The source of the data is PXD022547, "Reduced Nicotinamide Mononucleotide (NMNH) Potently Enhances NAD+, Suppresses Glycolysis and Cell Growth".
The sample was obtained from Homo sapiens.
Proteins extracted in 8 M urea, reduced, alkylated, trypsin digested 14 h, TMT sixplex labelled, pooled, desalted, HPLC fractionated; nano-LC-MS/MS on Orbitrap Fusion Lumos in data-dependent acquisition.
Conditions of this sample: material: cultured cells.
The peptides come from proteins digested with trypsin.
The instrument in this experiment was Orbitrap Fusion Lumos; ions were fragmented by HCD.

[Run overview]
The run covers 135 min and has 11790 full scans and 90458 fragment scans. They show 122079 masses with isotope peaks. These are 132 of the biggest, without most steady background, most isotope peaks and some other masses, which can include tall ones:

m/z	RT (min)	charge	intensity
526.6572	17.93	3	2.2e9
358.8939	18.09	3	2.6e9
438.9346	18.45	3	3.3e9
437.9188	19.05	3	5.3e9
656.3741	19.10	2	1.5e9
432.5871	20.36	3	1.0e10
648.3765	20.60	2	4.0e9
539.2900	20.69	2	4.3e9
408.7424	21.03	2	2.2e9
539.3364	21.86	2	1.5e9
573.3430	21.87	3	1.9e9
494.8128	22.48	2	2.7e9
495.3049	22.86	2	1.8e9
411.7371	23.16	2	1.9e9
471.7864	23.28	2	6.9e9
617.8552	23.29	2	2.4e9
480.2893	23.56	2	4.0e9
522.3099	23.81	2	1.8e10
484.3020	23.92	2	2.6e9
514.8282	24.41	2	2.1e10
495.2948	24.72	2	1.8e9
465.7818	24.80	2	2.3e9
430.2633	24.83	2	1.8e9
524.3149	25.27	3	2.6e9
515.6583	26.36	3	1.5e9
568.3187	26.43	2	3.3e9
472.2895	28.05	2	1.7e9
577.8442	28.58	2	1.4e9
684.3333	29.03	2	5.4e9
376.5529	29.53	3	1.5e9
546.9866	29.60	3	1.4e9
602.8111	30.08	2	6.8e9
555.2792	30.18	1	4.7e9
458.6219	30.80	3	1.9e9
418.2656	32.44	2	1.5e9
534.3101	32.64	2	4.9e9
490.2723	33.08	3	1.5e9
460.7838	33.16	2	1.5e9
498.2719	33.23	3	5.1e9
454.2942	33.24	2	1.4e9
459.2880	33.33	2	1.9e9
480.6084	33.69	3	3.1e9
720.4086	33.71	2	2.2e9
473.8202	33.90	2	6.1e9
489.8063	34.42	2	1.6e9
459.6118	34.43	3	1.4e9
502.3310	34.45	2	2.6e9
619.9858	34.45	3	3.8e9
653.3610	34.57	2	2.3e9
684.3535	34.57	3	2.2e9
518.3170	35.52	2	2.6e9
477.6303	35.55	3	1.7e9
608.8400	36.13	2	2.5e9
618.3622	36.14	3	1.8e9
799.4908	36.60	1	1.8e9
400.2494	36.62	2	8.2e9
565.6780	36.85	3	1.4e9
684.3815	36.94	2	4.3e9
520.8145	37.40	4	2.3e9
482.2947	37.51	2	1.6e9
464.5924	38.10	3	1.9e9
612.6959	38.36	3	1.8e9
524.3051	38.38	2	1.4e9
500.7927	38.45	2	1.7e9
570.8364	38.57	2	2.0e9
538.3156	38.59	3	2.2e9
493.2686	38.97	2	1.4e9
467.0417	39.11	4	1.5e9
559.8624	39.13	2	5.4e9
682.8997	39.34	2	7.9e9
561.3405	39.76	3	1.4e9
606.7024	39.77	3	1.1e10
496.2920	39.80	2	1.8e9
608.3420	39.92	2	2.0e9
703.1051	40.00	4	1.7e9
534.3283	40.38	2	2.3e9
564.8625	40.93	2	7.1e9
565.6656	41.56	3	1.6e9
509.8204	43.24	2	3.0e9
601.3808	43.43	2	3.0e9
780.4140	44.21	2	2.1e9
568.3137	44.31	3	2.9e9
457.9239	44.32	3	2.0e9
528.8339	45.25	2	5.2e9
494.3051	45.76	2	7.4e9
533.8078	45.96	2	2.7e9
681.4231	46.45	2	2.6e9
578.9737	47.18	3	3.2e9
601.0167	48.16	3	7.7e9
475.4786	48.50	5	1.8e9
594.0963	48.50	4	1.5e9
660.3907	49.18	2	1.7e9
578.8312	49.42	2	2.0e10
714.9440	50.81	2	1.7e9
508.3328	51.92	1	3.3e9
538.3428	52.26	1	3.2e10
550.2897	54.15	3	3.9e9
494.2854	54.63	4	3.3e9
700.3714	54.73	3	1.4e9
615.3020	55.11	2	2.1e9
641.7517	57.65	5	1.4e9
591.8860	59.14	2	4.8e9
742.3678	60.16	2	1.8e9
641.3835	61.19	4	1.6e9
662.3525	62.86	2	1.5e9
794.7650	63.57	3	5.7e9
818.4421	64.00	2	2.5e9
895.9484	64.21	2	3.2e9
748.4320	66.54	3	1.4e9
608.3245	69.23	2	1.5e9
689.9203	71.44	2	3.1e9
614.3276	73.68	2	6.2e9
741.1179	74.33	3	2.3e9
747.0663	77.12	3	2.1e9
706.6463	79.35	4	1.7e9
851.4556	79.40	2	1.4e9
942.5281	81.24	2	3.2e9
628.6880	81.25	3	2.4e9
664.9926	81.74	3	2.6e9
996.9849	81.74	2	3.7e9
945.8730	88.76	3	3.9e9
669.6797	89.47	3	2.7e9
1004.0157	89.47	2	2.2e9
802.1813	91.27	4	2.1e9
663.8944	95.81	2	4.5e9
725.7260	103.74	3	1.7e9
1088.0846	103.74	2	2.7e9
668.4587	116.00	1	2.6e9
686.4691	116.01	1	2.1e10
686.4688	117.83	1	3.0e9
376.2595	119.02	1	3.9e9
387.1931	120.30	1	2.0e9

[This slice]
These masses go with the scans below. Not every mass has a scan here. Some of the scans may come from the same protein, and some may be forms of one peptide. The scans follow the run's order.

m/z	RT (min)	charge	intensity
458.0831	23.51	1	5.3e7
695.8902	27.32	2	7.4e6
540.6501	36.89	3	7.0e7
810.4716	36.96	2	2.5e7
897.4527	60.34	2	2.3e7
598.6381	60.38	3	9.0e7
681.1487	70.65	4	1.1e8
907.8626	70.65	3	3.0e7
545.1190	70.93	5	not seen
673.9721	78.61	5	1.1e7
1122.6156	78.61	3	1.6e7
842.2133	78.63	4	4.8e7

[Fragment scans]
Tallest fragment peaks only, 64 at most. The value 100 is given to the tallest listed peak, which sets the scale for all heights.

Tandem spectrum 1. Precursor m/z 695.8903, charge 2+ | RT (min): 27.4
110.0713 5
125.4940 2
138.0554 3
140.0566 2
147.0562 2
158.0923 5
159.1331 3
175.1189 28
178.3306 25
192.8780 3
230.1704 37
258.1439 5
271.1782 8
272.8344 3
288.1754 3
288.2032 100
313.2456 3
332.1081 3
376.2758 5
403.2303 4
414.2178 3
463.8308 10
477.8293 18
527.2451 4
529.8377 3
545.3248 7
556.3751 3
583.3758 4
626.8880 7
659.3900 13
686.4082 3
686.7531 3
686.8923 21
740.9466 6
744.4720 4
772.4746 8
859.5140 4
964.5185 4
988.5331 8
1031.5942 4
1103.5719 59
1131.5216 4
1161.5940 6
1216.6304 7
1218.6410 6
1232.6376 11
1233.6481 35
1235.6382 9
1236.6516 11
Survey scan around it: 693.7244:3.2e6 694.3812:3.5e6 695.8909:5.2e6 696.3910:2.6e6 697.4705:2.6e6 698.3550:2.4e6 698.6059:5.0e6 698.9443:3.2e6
Labelled peaks: 175.1189 = y1 +R, 288.2032 = y2 +L, 403.2303 = y3 +D, 545.3248 = y7++, 659.3900 = b4, 772.4746 = b5 +I, 859.5140 = b6 +S, 988.5331 = b7 +E, 1103.5719 = b8 +D, 158.0923 = y1-NH3, 271.1782 = y2-NH3, 686.8923 = parent-H2O++, 332.1081 = SED internal, 230.1704 = tag ion
Proposed sequence: ATEK(+229.16)ISEDLR
Estimated probability: 0.99

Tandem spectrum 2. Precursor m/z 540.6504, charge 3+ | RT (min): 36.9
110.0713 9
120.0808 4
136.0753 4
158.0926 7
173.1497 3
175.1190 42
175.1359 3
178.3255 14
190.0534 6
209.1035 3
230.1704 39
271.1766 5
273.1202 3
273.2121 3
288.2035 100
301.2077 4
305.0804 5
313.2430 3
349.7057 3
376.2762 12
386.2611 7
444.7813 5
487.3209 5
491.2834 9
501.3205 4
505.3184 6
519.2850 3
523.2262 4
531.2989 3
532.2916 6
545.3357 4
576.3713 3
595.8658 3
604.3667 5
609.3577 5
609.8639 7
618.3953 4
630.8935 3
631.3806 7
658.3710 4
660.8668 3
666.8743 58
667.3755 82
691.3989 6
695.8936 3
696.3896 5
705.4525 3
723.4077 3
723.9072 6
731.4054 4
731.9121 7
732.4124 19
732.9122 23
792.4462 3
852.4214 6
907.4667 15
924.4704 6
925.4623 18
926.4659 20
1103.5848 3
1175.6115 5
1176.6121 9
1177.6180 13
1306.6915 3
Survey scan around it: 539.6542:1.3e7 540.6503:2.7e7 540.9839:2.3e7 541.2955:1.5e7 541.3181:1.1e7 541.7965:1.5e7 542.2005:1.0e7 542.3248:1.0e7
Labelled peaks: 175.1190 = y1 +R, 288.2035 = y2 +L, 301.2077 = b1 +(+229.16)-A, 531.2989 = b3 +TE, 444.7813 = b4++ +K(+229.16), 501.3205 = b5++ +I, 609.3577 = b7++ +SE, 666.8743 = b8++ +D, 723.4077 = b9++ +L, 158.0926 = y1-NH3, 271.1766 = y2-NH3, 273.2121 = a1, 230.1704 = tag ion, 609.8639 = b7++ iso1, 667.3755 = b8++ iso1
Proposed sequence: (+229.16)-ATEK(+229.16)ISEDLR
Estimated probability: 0.99

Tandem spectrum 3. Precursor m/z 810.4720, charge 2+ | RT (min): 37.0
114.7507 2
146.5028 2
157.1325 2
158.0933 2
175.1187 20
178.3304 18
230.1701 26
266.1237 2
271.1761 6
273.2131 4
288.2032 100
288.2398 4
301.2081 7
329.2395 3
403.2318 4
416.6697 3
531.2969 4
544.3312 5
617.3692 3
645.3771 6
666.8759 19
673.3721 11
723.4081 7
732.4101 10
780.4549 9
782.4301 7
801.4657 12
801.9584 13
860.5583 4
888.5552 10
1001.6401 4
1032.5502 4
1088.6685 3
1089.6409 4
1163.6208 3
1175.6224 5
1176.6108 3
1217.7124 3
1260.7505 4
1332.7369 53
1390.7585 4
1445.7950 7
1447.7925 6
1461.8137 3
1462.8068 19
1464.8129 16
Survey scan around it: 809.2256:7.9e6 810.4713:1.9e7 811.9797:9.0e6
Same neutral mass as scan 2, at another charge and at about the same time. The peaks in common include scan 2's b1, b3, b8++, b9++, y1 and y2.
Labelled peaks: 175.1187 = y1 +R, 288.2032 = y2 +L, 403.2318 = y3 +D, 1089.6409 = y7, 301.2081 = b1 +(+229.16)-A, 531.2969 = b3 +TE, 888.5552 = b4 +K(+229.16), 1001.6401 = b5 +I, 1088.6685 = b6 +S, 1217.7124 = b7 +E, 1332.7369 = b8 +D, 666.8759 = b8++, 723.4081 = b9++ +L, 158.0933 = y1-NH3, 271.1761 = y2-NH3, 273.2131 = a1, 860.5583 = a4, 801.4657 = parent-H2O++, 801.9584 = parent-NH3++, 230.1701 = tag ion
Proposed sequence: (+229.16)-ATEK(+229.16)ISEDLR
Estimated probability: 0.99

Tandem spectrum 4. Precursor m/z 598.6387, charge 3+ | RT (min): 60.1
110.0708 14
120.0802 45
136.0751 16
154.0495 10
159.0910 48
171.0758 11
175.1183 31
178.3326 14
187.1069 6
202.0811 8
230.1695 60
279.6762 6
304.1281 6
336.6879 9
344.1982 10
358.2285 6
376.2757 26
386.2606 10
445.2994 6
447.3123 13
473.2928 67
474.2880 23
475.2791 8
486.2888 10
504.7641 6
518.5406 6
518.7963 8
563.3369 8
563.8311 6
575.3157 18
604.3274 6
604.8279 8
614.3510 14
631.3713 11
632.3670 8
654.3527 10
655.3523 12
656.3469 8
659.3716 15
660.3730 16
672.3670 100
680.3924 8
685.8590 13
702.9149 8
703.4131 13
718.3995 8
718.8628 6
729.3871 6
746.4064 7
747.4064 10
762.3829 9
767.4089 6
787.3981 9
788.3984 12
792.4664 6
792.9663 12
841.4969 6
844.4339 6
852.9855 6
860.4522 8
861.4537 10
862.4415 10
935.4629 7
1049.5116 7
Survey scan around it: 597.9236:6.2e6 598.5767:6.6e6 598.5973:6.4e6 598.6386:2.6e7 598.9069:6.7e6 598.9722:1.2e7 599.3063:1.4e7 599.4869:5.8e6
Labelled peaks: 175.1183 = y1 +R, 575.3157 = y5, 672.3670 = y6 +P, 336.6879 = y6++, 787.3981 = y7 +D, 473.2928 = b2 +DK(+229.16), 659.3716 = b3 +W, 746.4064 = b4 +S, 860.4522 = b5 +N, 654.3527 = y6-H2O, 729.3871 = b4-NH3, 445.2994 = a2, 631.3713 = a3, 202.0811 = SN internal, 120.0802 = Imm-F, 159.0910 = Imm-W, 230.1695 = tag ion
Proposed sequence: DK(+229.16)WSNFDPTGLER
Estimated probability: 0.99

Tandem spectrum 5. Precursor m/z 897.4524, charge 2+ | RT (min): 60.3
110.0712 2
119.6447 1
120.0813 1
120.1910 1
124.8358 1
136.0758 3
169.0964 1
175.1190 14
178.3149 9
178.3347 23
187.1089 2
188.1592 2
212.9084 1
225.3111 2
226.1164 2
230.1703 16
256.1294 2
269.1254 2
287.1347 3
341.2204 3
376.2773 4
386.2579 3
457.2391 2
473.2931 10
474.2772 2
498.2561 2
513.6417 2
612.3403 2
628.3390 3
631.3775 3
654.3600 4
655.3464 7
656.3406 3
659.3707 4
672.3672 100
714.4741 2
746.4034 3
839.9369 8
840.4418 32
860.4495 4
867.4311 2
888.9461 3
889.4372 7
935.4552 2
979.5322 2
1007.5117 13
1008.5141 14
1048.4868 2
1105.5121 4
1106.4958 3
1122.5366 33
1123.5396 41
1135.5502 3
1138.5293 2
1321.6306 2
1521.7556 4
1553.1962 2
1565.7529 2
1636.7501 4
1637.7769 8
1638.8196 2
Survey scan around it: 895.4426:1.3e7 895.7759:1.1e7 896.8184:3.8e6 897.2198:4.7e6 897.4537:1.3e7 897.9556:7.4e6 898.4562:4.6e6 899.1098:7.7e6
Same neutral mass as scan 4, in a different charge state and at about the same time. The peaks in common include scan 4's b2, b3, b4, b5, y1 and y6.
Labelled peaks: 175.1190 = y1 +R, 672.3672 = y6, 1048.4868 = y9 +NFD, 1135.5502 = y10 +S, 1321.6306 = y11 +W, 839.9369 = y12++ +K(+229.16), 473.2931 = b2 +DK(+229.16), 659.3707 = b3 +W, 746.4034 = b4 +S, 860.4495 = b5 +N, 1007.5117 = b6 +F, 1122.5366 = b7 +D, 287.1347 = y2-NH3, 457.2391 = y4-NH3, 654.3600 = y6-H2O, 655.3464 = y6-NH3, 1105.5121 = b7-NH3, 631.3775 = a3, 888.9461 = parent-NH3++, 256.1294 = PTG internal, 498.2561 = PTGLE internal, 120.0813 = Imm-F, 230.1703 = tag ion, 1008.5141 = b6 iso1, 1123.5396 = b7 iso1
Proposed sequence: DK(+229.16)WSNFDPTGLER
Estimated probability: 0.99

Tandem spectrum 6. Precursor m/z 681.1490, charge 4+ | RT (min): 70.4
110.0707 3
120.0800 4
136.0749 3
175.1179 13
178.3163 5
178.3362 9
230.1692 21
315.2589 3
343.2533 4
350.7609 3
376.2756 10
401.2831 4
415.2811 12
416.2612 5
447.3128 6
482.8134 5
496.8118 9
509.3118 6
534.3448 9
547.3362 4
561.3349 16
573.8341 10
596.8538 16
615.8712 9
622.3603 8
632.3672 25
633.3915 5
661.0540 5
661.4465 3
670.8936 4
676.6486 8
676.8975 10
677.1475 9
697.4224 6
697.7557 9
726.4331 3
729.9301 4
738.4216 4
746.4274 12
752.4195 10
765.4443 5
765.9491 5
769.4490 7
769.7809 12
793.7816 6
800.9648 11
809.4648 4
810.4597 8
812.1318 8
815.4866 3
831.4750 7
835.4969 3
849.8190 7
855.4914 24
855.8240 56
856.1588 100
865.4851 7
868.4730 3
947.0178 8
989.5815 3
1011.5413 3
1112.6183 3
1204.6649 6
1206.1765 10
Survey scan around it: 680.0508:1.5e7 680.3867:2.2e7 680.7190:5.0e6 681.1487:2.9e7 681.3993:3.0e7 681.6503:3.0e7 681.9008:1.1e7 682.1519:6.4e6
Labelled peaks: 175.1179 = y1 +R, 416.2612 = y3 +QI, 989.5815 = y6 +K(+229.16)SE, 615.8712 = y8++ +QL, 729.9301 = y10++ +VE, 765.4443 = y11++ +A, 800.9648 = y12++ +A, 865.4851 = y13++ +E, 947.0178 = y14++ +Y, 1011.5413 = y15++ +E, 793.7816 = y16+++ +K(+229.16), 343.2533 = b1 +(+229.16)-L, 350.7609 = b2++ +K(+229.16), 415.2811 = b3++ +E, 496.8118 = b4++ +Y, 561.3349 = b5++ +E, 596.8538 = b6++ +A, 632.3672 = b7++ +A, 746.4274 = b9++ +VE, 810.4597 = b10++ +Q, 697.4224 = b12+++ +LK(+229.16), 726.4331 = b13+++ +S, 769.4490 = b14+++ +E, 812.1318 = b15+++ +Q, 849.8190 = b16+++ +I, 315.2589 = a1, 676.6486 = parent-H2O++++, 676.8975 = parent-NH3++++, 136.0749 = Imm-Y, 230.1692 = tag ion, 677.1475 = parent-NH3++++ iso1, 697.7557 = b12+++ iso1, 765.9491 = y11++ iso1, 769.7809 = b14+++ iso1
Proposed sequence: (+229.16)-LK(+229.16)EYEAAVEQLK(+229.16)SEQIR
Estimated probability: 0.99

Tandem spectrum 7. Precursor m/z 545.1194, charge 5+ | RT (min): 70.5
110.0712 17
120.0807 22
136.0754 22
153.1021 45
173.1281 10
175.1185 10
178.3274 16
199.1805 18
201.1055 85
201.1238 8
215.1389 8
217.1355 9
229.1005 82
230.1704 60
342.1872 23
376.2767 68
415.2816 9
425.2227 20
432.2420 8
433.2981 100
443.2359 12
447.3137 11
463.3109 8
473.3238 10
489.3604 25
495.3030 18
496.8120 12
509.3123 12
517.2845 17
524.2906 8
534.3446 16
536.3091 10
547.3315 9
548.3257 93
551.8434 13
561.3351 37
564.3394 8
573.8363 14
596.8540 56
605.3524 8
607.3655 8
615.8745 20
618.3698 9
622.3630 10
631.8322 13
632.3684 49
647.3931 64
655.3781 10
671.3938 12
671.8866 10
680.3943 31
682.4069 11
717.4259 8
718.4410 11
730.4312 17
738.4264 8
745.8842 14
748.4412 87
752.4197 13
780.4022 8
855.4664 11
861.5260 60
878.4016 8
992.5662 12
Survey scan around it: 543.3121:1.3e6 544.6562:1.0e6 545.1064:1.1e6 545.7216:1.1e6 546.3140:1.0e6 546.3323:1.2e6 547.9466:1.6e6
Same neutral mass as scan 6, at another charge and at about the same time. Recurring here: that scan's b3++, b4++, b5++, b6++, b7++, y1 and y8++.
Labelled peaks: 175.1185 = y1 +R, 495.3030 = y6++, 551.8434 = y7++ +L, 615.8745 = y8++ +Q, 680.3943 = y9++ +E, 415.2816 = b3++ +(+229.16)-LK(+229.16)E, 496.8120 = b4++ +Y, 561.3351 = b5++ +E, 596.8540 = b6++ +A, 632.3684 = b7++ +A, 607.3655 = y8-NH3++, 671.3938 = y9-H2O++, 671.8866 = y9-NH3++, 136.0754 = Imm-Y, 230.1704 = tag ion
Proposed sequence: (+229.16)-LK(+229.16)EYEAAVEQLK(+229.16)SEQIR
Estimated probability: 0.99

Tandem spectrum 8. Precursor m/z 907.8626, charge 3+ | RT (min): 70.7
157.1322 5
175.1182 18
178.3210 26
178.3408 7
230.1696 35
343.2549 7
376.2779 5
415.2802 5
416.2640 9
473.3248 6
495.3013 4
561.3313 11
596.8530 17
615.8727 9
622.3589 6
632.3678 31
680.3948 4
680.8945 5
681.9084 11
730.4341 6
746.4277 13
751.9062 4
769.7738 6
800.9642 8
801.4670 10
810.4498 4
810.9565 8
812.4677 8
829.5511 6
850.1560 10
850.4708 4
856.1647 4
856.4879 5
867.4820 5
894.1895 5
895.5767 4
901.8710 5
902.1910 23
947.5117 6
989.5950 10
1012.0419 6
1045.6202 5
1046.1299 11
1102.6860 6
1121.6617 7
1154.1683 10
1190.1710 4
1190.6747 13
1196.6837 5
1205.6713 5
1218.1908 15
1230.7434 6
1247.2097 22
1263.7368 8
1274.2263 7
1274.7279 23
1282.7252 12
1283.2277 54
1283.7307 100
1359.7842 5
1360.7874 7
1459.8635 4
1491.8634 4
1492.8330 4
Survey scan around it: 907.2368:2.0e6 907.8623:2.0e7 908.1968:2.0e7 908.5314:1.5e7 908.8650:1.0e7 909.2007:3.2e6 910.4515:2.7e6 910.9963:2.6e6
Same neutral mass as scan 6, at another charge and at about the same time. Shared peaks include that scan's b7++, b9++, b10++, y1, y3, y6, y8++ and y12++.
Labelled peaks: 175.1182 = y1 +R, 416.2640 = y3 +QI, 989.5950 = y6 +K(+229.16)SE, 495.3013 = y6++, 1102.6860 = y7 +L, 1230.7434 = y8 +Q, 615.8727 = y8++, 1359.7842 = y9 +E, 680.3948 = y9++, 800.9642 = y12++ +AAV, 1190.1710 = y16++, 343.2549 = b1 +(+229.16)-L, 829.5511 = b3 +K(+229.16)E, 415.2802 = b3++, 1121.6617 = b5 +YE, 561.3313 = b5++, 596.8530 = b6++ +A, 1263.7368 = b7 +A, 632.3678 = b7++, 681.9084 = b8++ +V, 1491.8634 = b9 +E, 746.4277 = b9++, 810.4498 = b10++ +Q, 1045.6202 = b12++ +LK(+229.16), 1274.2263 = b16++, 856.4879 = y13-H2O++, 901.8710 = parent-H2O+++, 902.1910 = parent-NH3+++, 230.1696 = tag ion, 680.8945 = y9++ iso1, 801.4670 = y12++ iso1, 1046.1299 = b12++ iso1, 1360.7874 = y9 iso1
Proposed sequence: (+229.16)-LK(+229.16)EYEAAVEQLK(+229.16)SEQIR
Estimated probability: 0.99

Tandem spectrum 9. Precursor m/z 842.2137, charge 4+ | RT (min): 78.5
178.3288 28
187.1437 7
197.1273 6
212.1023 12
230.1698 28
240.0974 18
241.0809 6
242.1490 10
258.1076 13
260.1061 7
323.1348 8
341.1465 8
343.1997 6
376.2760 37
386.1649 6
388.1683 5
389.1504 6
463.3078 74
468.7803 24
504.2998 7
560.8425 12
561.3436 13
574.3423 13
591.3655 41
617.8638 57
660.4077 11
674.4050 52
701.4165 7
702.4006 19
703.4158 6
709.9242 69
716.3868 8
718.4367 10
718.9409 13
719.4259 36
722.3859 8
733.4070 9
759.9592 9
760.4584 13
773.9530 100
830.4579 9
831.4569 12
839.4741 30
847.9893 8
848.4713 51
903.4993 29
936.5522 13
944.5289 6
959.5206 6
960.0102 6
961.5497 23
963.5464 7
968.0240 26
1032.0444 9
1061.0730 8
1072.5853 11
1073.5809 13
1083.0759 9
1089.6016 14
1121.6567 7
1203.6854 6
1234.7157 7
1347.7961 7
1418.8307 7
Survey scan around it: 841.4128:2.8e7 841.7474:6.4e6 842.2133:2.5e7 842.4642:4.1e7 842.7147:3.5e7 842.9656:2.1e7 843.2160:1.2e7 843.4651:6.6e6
Labelled peaks: 376.2760 = y1 +K(+229.16), 463.3078 = y2 +S, 591.3655 = y3 +Q, 719.4259 = y4 +Q, 848.4713 = y5 +E, 961.5497 = y6 +L, 1089.6016 = y7 +Q, 936.5522 = b4, 468.7803 = b4++, 504.2998 = b5++ +A, 560.8425 = b6++ +L, 1234.7157 = b7 +N, 617.8638 = b7++, 1347.7961 = b8 +L, 674.4050 = b8++, 1418.8307 = b9 +A, 709.9242 = b9++, 773.9530 = b10++ +Q, 839.4741 = b11++ +M, 903.4993 = b12++ +Q, 968.0240 = b13++ +E, 1032.0444 = b14++ +Q, 574.3423 = y3-NH3, 701.4165 = y4-H2O, 702.4006 = y4-NH3, 830.4579 = y5-H2O, 944.5289 = y6-NH3, 1072.5853 = y7-NH3, 1073.5809 = b15-H2O++, 240.0974 = QE-H2O internal, 242.1490 = LQ internal, 258.1076 = QE internal, 260.1061 = QM internal, 343.1997 = QTL internal, 386.1649 = QEQ internal, 389.1504 = MQE internal, 230.1698 = tag ion, 561.3436 = b6++ iso1
Proposed sequence: (+229.16)-YAK(+229.16)DALNLAQMQEQTLQLEQQSK(+229.16)
Estimated probability: 0.99

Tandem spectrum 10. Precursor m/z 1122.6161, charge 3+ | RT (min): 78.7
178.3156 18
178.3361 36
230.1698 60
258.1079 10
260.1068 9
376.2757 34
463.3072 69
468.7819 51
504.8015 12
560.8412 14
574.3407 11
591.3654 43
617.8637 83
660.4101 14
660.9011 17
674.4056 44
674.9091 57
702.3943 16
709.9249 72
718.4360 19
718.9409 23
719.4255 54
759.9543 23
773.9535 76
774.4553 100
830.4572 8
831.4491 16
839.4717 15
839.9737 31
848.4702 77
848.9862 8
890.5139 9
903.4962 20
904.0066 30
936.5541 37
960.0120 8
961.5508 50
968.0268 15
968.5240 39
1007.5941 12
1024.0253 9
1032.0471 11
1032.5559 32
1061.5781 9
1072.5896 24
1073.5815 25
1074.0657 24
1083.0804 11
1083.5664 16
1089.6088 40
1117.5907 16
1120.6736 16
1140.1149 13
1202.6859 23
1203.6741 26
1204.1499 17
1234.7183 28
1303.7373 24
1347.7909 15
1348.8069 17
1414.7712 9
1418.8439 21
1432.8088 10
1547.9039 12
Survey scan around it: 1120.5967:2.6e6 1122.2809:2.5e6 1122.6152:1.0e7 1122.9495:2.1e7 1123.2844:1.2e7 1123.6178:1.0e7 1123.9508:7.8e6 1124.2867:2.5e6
Same neutral mass as scan 9, in a different charge state and at about the same time. Recurring here: that scan's b14++, y1, y2, y3, y4, y5, y6 and y7.
Labelled peaks: 376.2757 = y1 +K(+229.16), 463.3072 = y2 +S, 591.3654 = y3 +Q, 719.4255 = y4 +Q, 848.4702 = y5 +E, 961.5508 = y6 +L, 1089.6088 = y7 +Q, 1202.6859 = y8 +L, 1303.7373 = y9 +T, 936.5541 = b4, 468.7819 = b4++, 1007.5941 = b5 +A, 1120.6736 = b6 +L, 560.8412 = b6++, 1234.7183 = b7 +N, 617.8637 = b7++, 1347.7909 = b8 +L, 674.4056 = b8++, 1418.8439 = b9 +A, 709.9249 = b9++, 773.9535 = b10++ +Q, 839.4717 = b11++ +M, 903.4962 = b12++ +Q, 968.0268 = b13++ +E, 1032.0471 = b14++ +Q, 574.3407 = y3-NH3, 702.3943 = y4-NH3, 830.4572 = y5-H2O, 831.4491 = y5-NH3, 1072.5896 = y7-NH3, 1414.7712 = y10-NH3, 1073.5815 = b15-H2O++, 1074.0657 = b15-NH3++, 258.1079 = QE internal, 260.1068 = QM internal, 230.1698 = tag ion, 674.9091 = b8++ iso1, 774.4553 = b10++ iso1
Proposed sequence: (+229.16)-YAK(+229.16)DALNLAQMQEQTLQLEQQSK(+229.16)
Estimated probability: 0.99

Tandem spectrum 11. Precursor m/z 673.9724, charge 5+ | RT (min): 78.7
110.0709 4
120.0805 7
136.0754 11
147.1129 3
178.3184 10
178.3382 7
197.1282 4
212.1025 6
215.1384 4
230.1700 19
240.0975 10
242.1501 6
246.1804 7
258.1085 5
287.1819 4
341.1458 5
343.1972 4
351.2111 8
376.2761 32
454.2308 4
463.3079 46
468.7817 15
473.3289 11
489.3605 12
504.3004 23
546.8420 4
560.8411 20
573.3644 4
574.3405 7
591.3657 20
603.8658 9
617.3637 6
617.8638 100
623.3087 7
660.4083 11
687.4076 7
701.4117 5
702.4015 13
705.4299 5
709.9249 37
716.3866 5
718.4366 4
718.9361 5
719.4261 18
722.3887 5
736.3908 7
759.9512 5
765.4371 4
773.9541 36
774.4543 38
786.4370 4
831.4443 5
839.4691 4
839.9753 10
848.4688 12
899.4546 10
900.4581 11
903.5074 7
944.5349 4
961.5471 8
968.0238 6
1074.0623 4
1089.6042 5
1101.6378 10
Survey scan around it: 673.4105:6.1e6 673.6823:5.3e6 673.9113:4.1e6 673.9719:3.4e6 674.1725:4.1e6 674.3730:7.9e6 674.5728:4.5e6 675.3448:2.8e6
The same neutral mass as scan 9, at another charge and at about the same time. Shared peaks include that scan's b13++, y1, y2, y3, y4, y5, y6 and y7.
Labelled peaks: 376.2761 = y1 +K(+229.16), 463.3079 = y2 +S, 591.3657 = y3 +Q, 719.4261 = y4 +Q, 848.4688 = y5 +E, 961.5471 = y6 +L, 1089.6042 = y7 +Q, 468.7817 = b4++, 504.3004 = b5++ +A, 560.8411 = b6++ +L, 617.8638 = b7++ +N, 709.9249 = b9++ +LA, 773.9541 = b10++ +Q, 839.4691 = b11++ +M, 903.5074 = b12++ +Q, 968.0238 = b13++ +E, 574.3405 = y3-NH3, 287.1819 = y3-H2O++, 701.4117 = y4-H2O, 702.4015 = y4-NH3, 351.2111 = y4-H2O++, 831.4443 = y5-NH3, 765.4371 = b10-NH3++, 1074.0623 = b15-NH3++, 197.1282 = TL-H2O internal, 215.1384 = TL internal, 240.0975 = QE-H2O internal, 242.1501 = LQ internal, 258.1085 = QE internal, 343.1972 = QTL internal, 136.0754 = Imm-Y, 230.1700 = tag ion, 774.4543 = b10++ iso1
Proposed sequence: (+229.16)-YAK(+229.16)DALNLAQMQEQTLQLEQQSK(+229.16)
Estimated probability: 0.99

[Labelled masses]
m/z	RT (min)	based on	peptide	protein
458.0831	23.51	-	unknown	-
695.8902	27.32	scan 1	ATEK(+229.16)ISEDLR	ATAD3A (or a close relative)
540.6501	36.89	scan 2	(+229.16)-ATEK(+229.16)ISEDLR	ATAD3A (or a close relative)
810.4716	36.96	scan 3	(+229.16)-ATEK(+229.16)ISEDLR	ATAD3A (or a close relative)
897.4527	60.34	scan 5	DK(+229.16)WSNFDPTGLER	ATAD3A (or a close relative)
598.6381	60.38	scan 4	DK(+229.16)WSNFDPTGLER	ATAD3A (or a close relative)
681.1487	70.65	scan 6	(+229.16)-LK(+229.16)EYEAAVEQLK(+229.16)SEQIR	ATAD3A (or a close relative)
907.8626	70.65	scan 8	(+229.16)-LK(+229.16)EYEAAVEQLK(+229.16)SEQIR	ATAD3A (or a close relative)
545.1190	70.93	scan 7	(+229.16)-LK(+229.16)EYEAAVEQLK(+229.16)SEQIR	ATAD3A (or a close relative)
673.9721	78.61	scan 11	(+229.16)-YAK(+229.16)DALNLAQMQEQTLQLEQQSK(+229.16)	ATAD3A
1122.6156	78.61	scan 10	(+229.16)-YAK(+229.16)DALNLAQMQEQTLQLEQQSK(+229.16)	ATAD3A
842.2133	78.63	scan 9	(+229.16)-YAK(+229.16)DALNLAQMQEQTLQLEQQSK(+229.16)	ATAD3A

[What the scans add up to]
- Scans 1, 2, 3, 4, 5, 6, 7, 8, 9, 10 and 11: 4 peptides of ATPase family AAA domain-containing protein 3A (ATAD3A, Q9NVI7). These scans cover residues 45-57, 70-109 and 421-430 of its 586 residues. 3 of the peptides could also come from a close relative.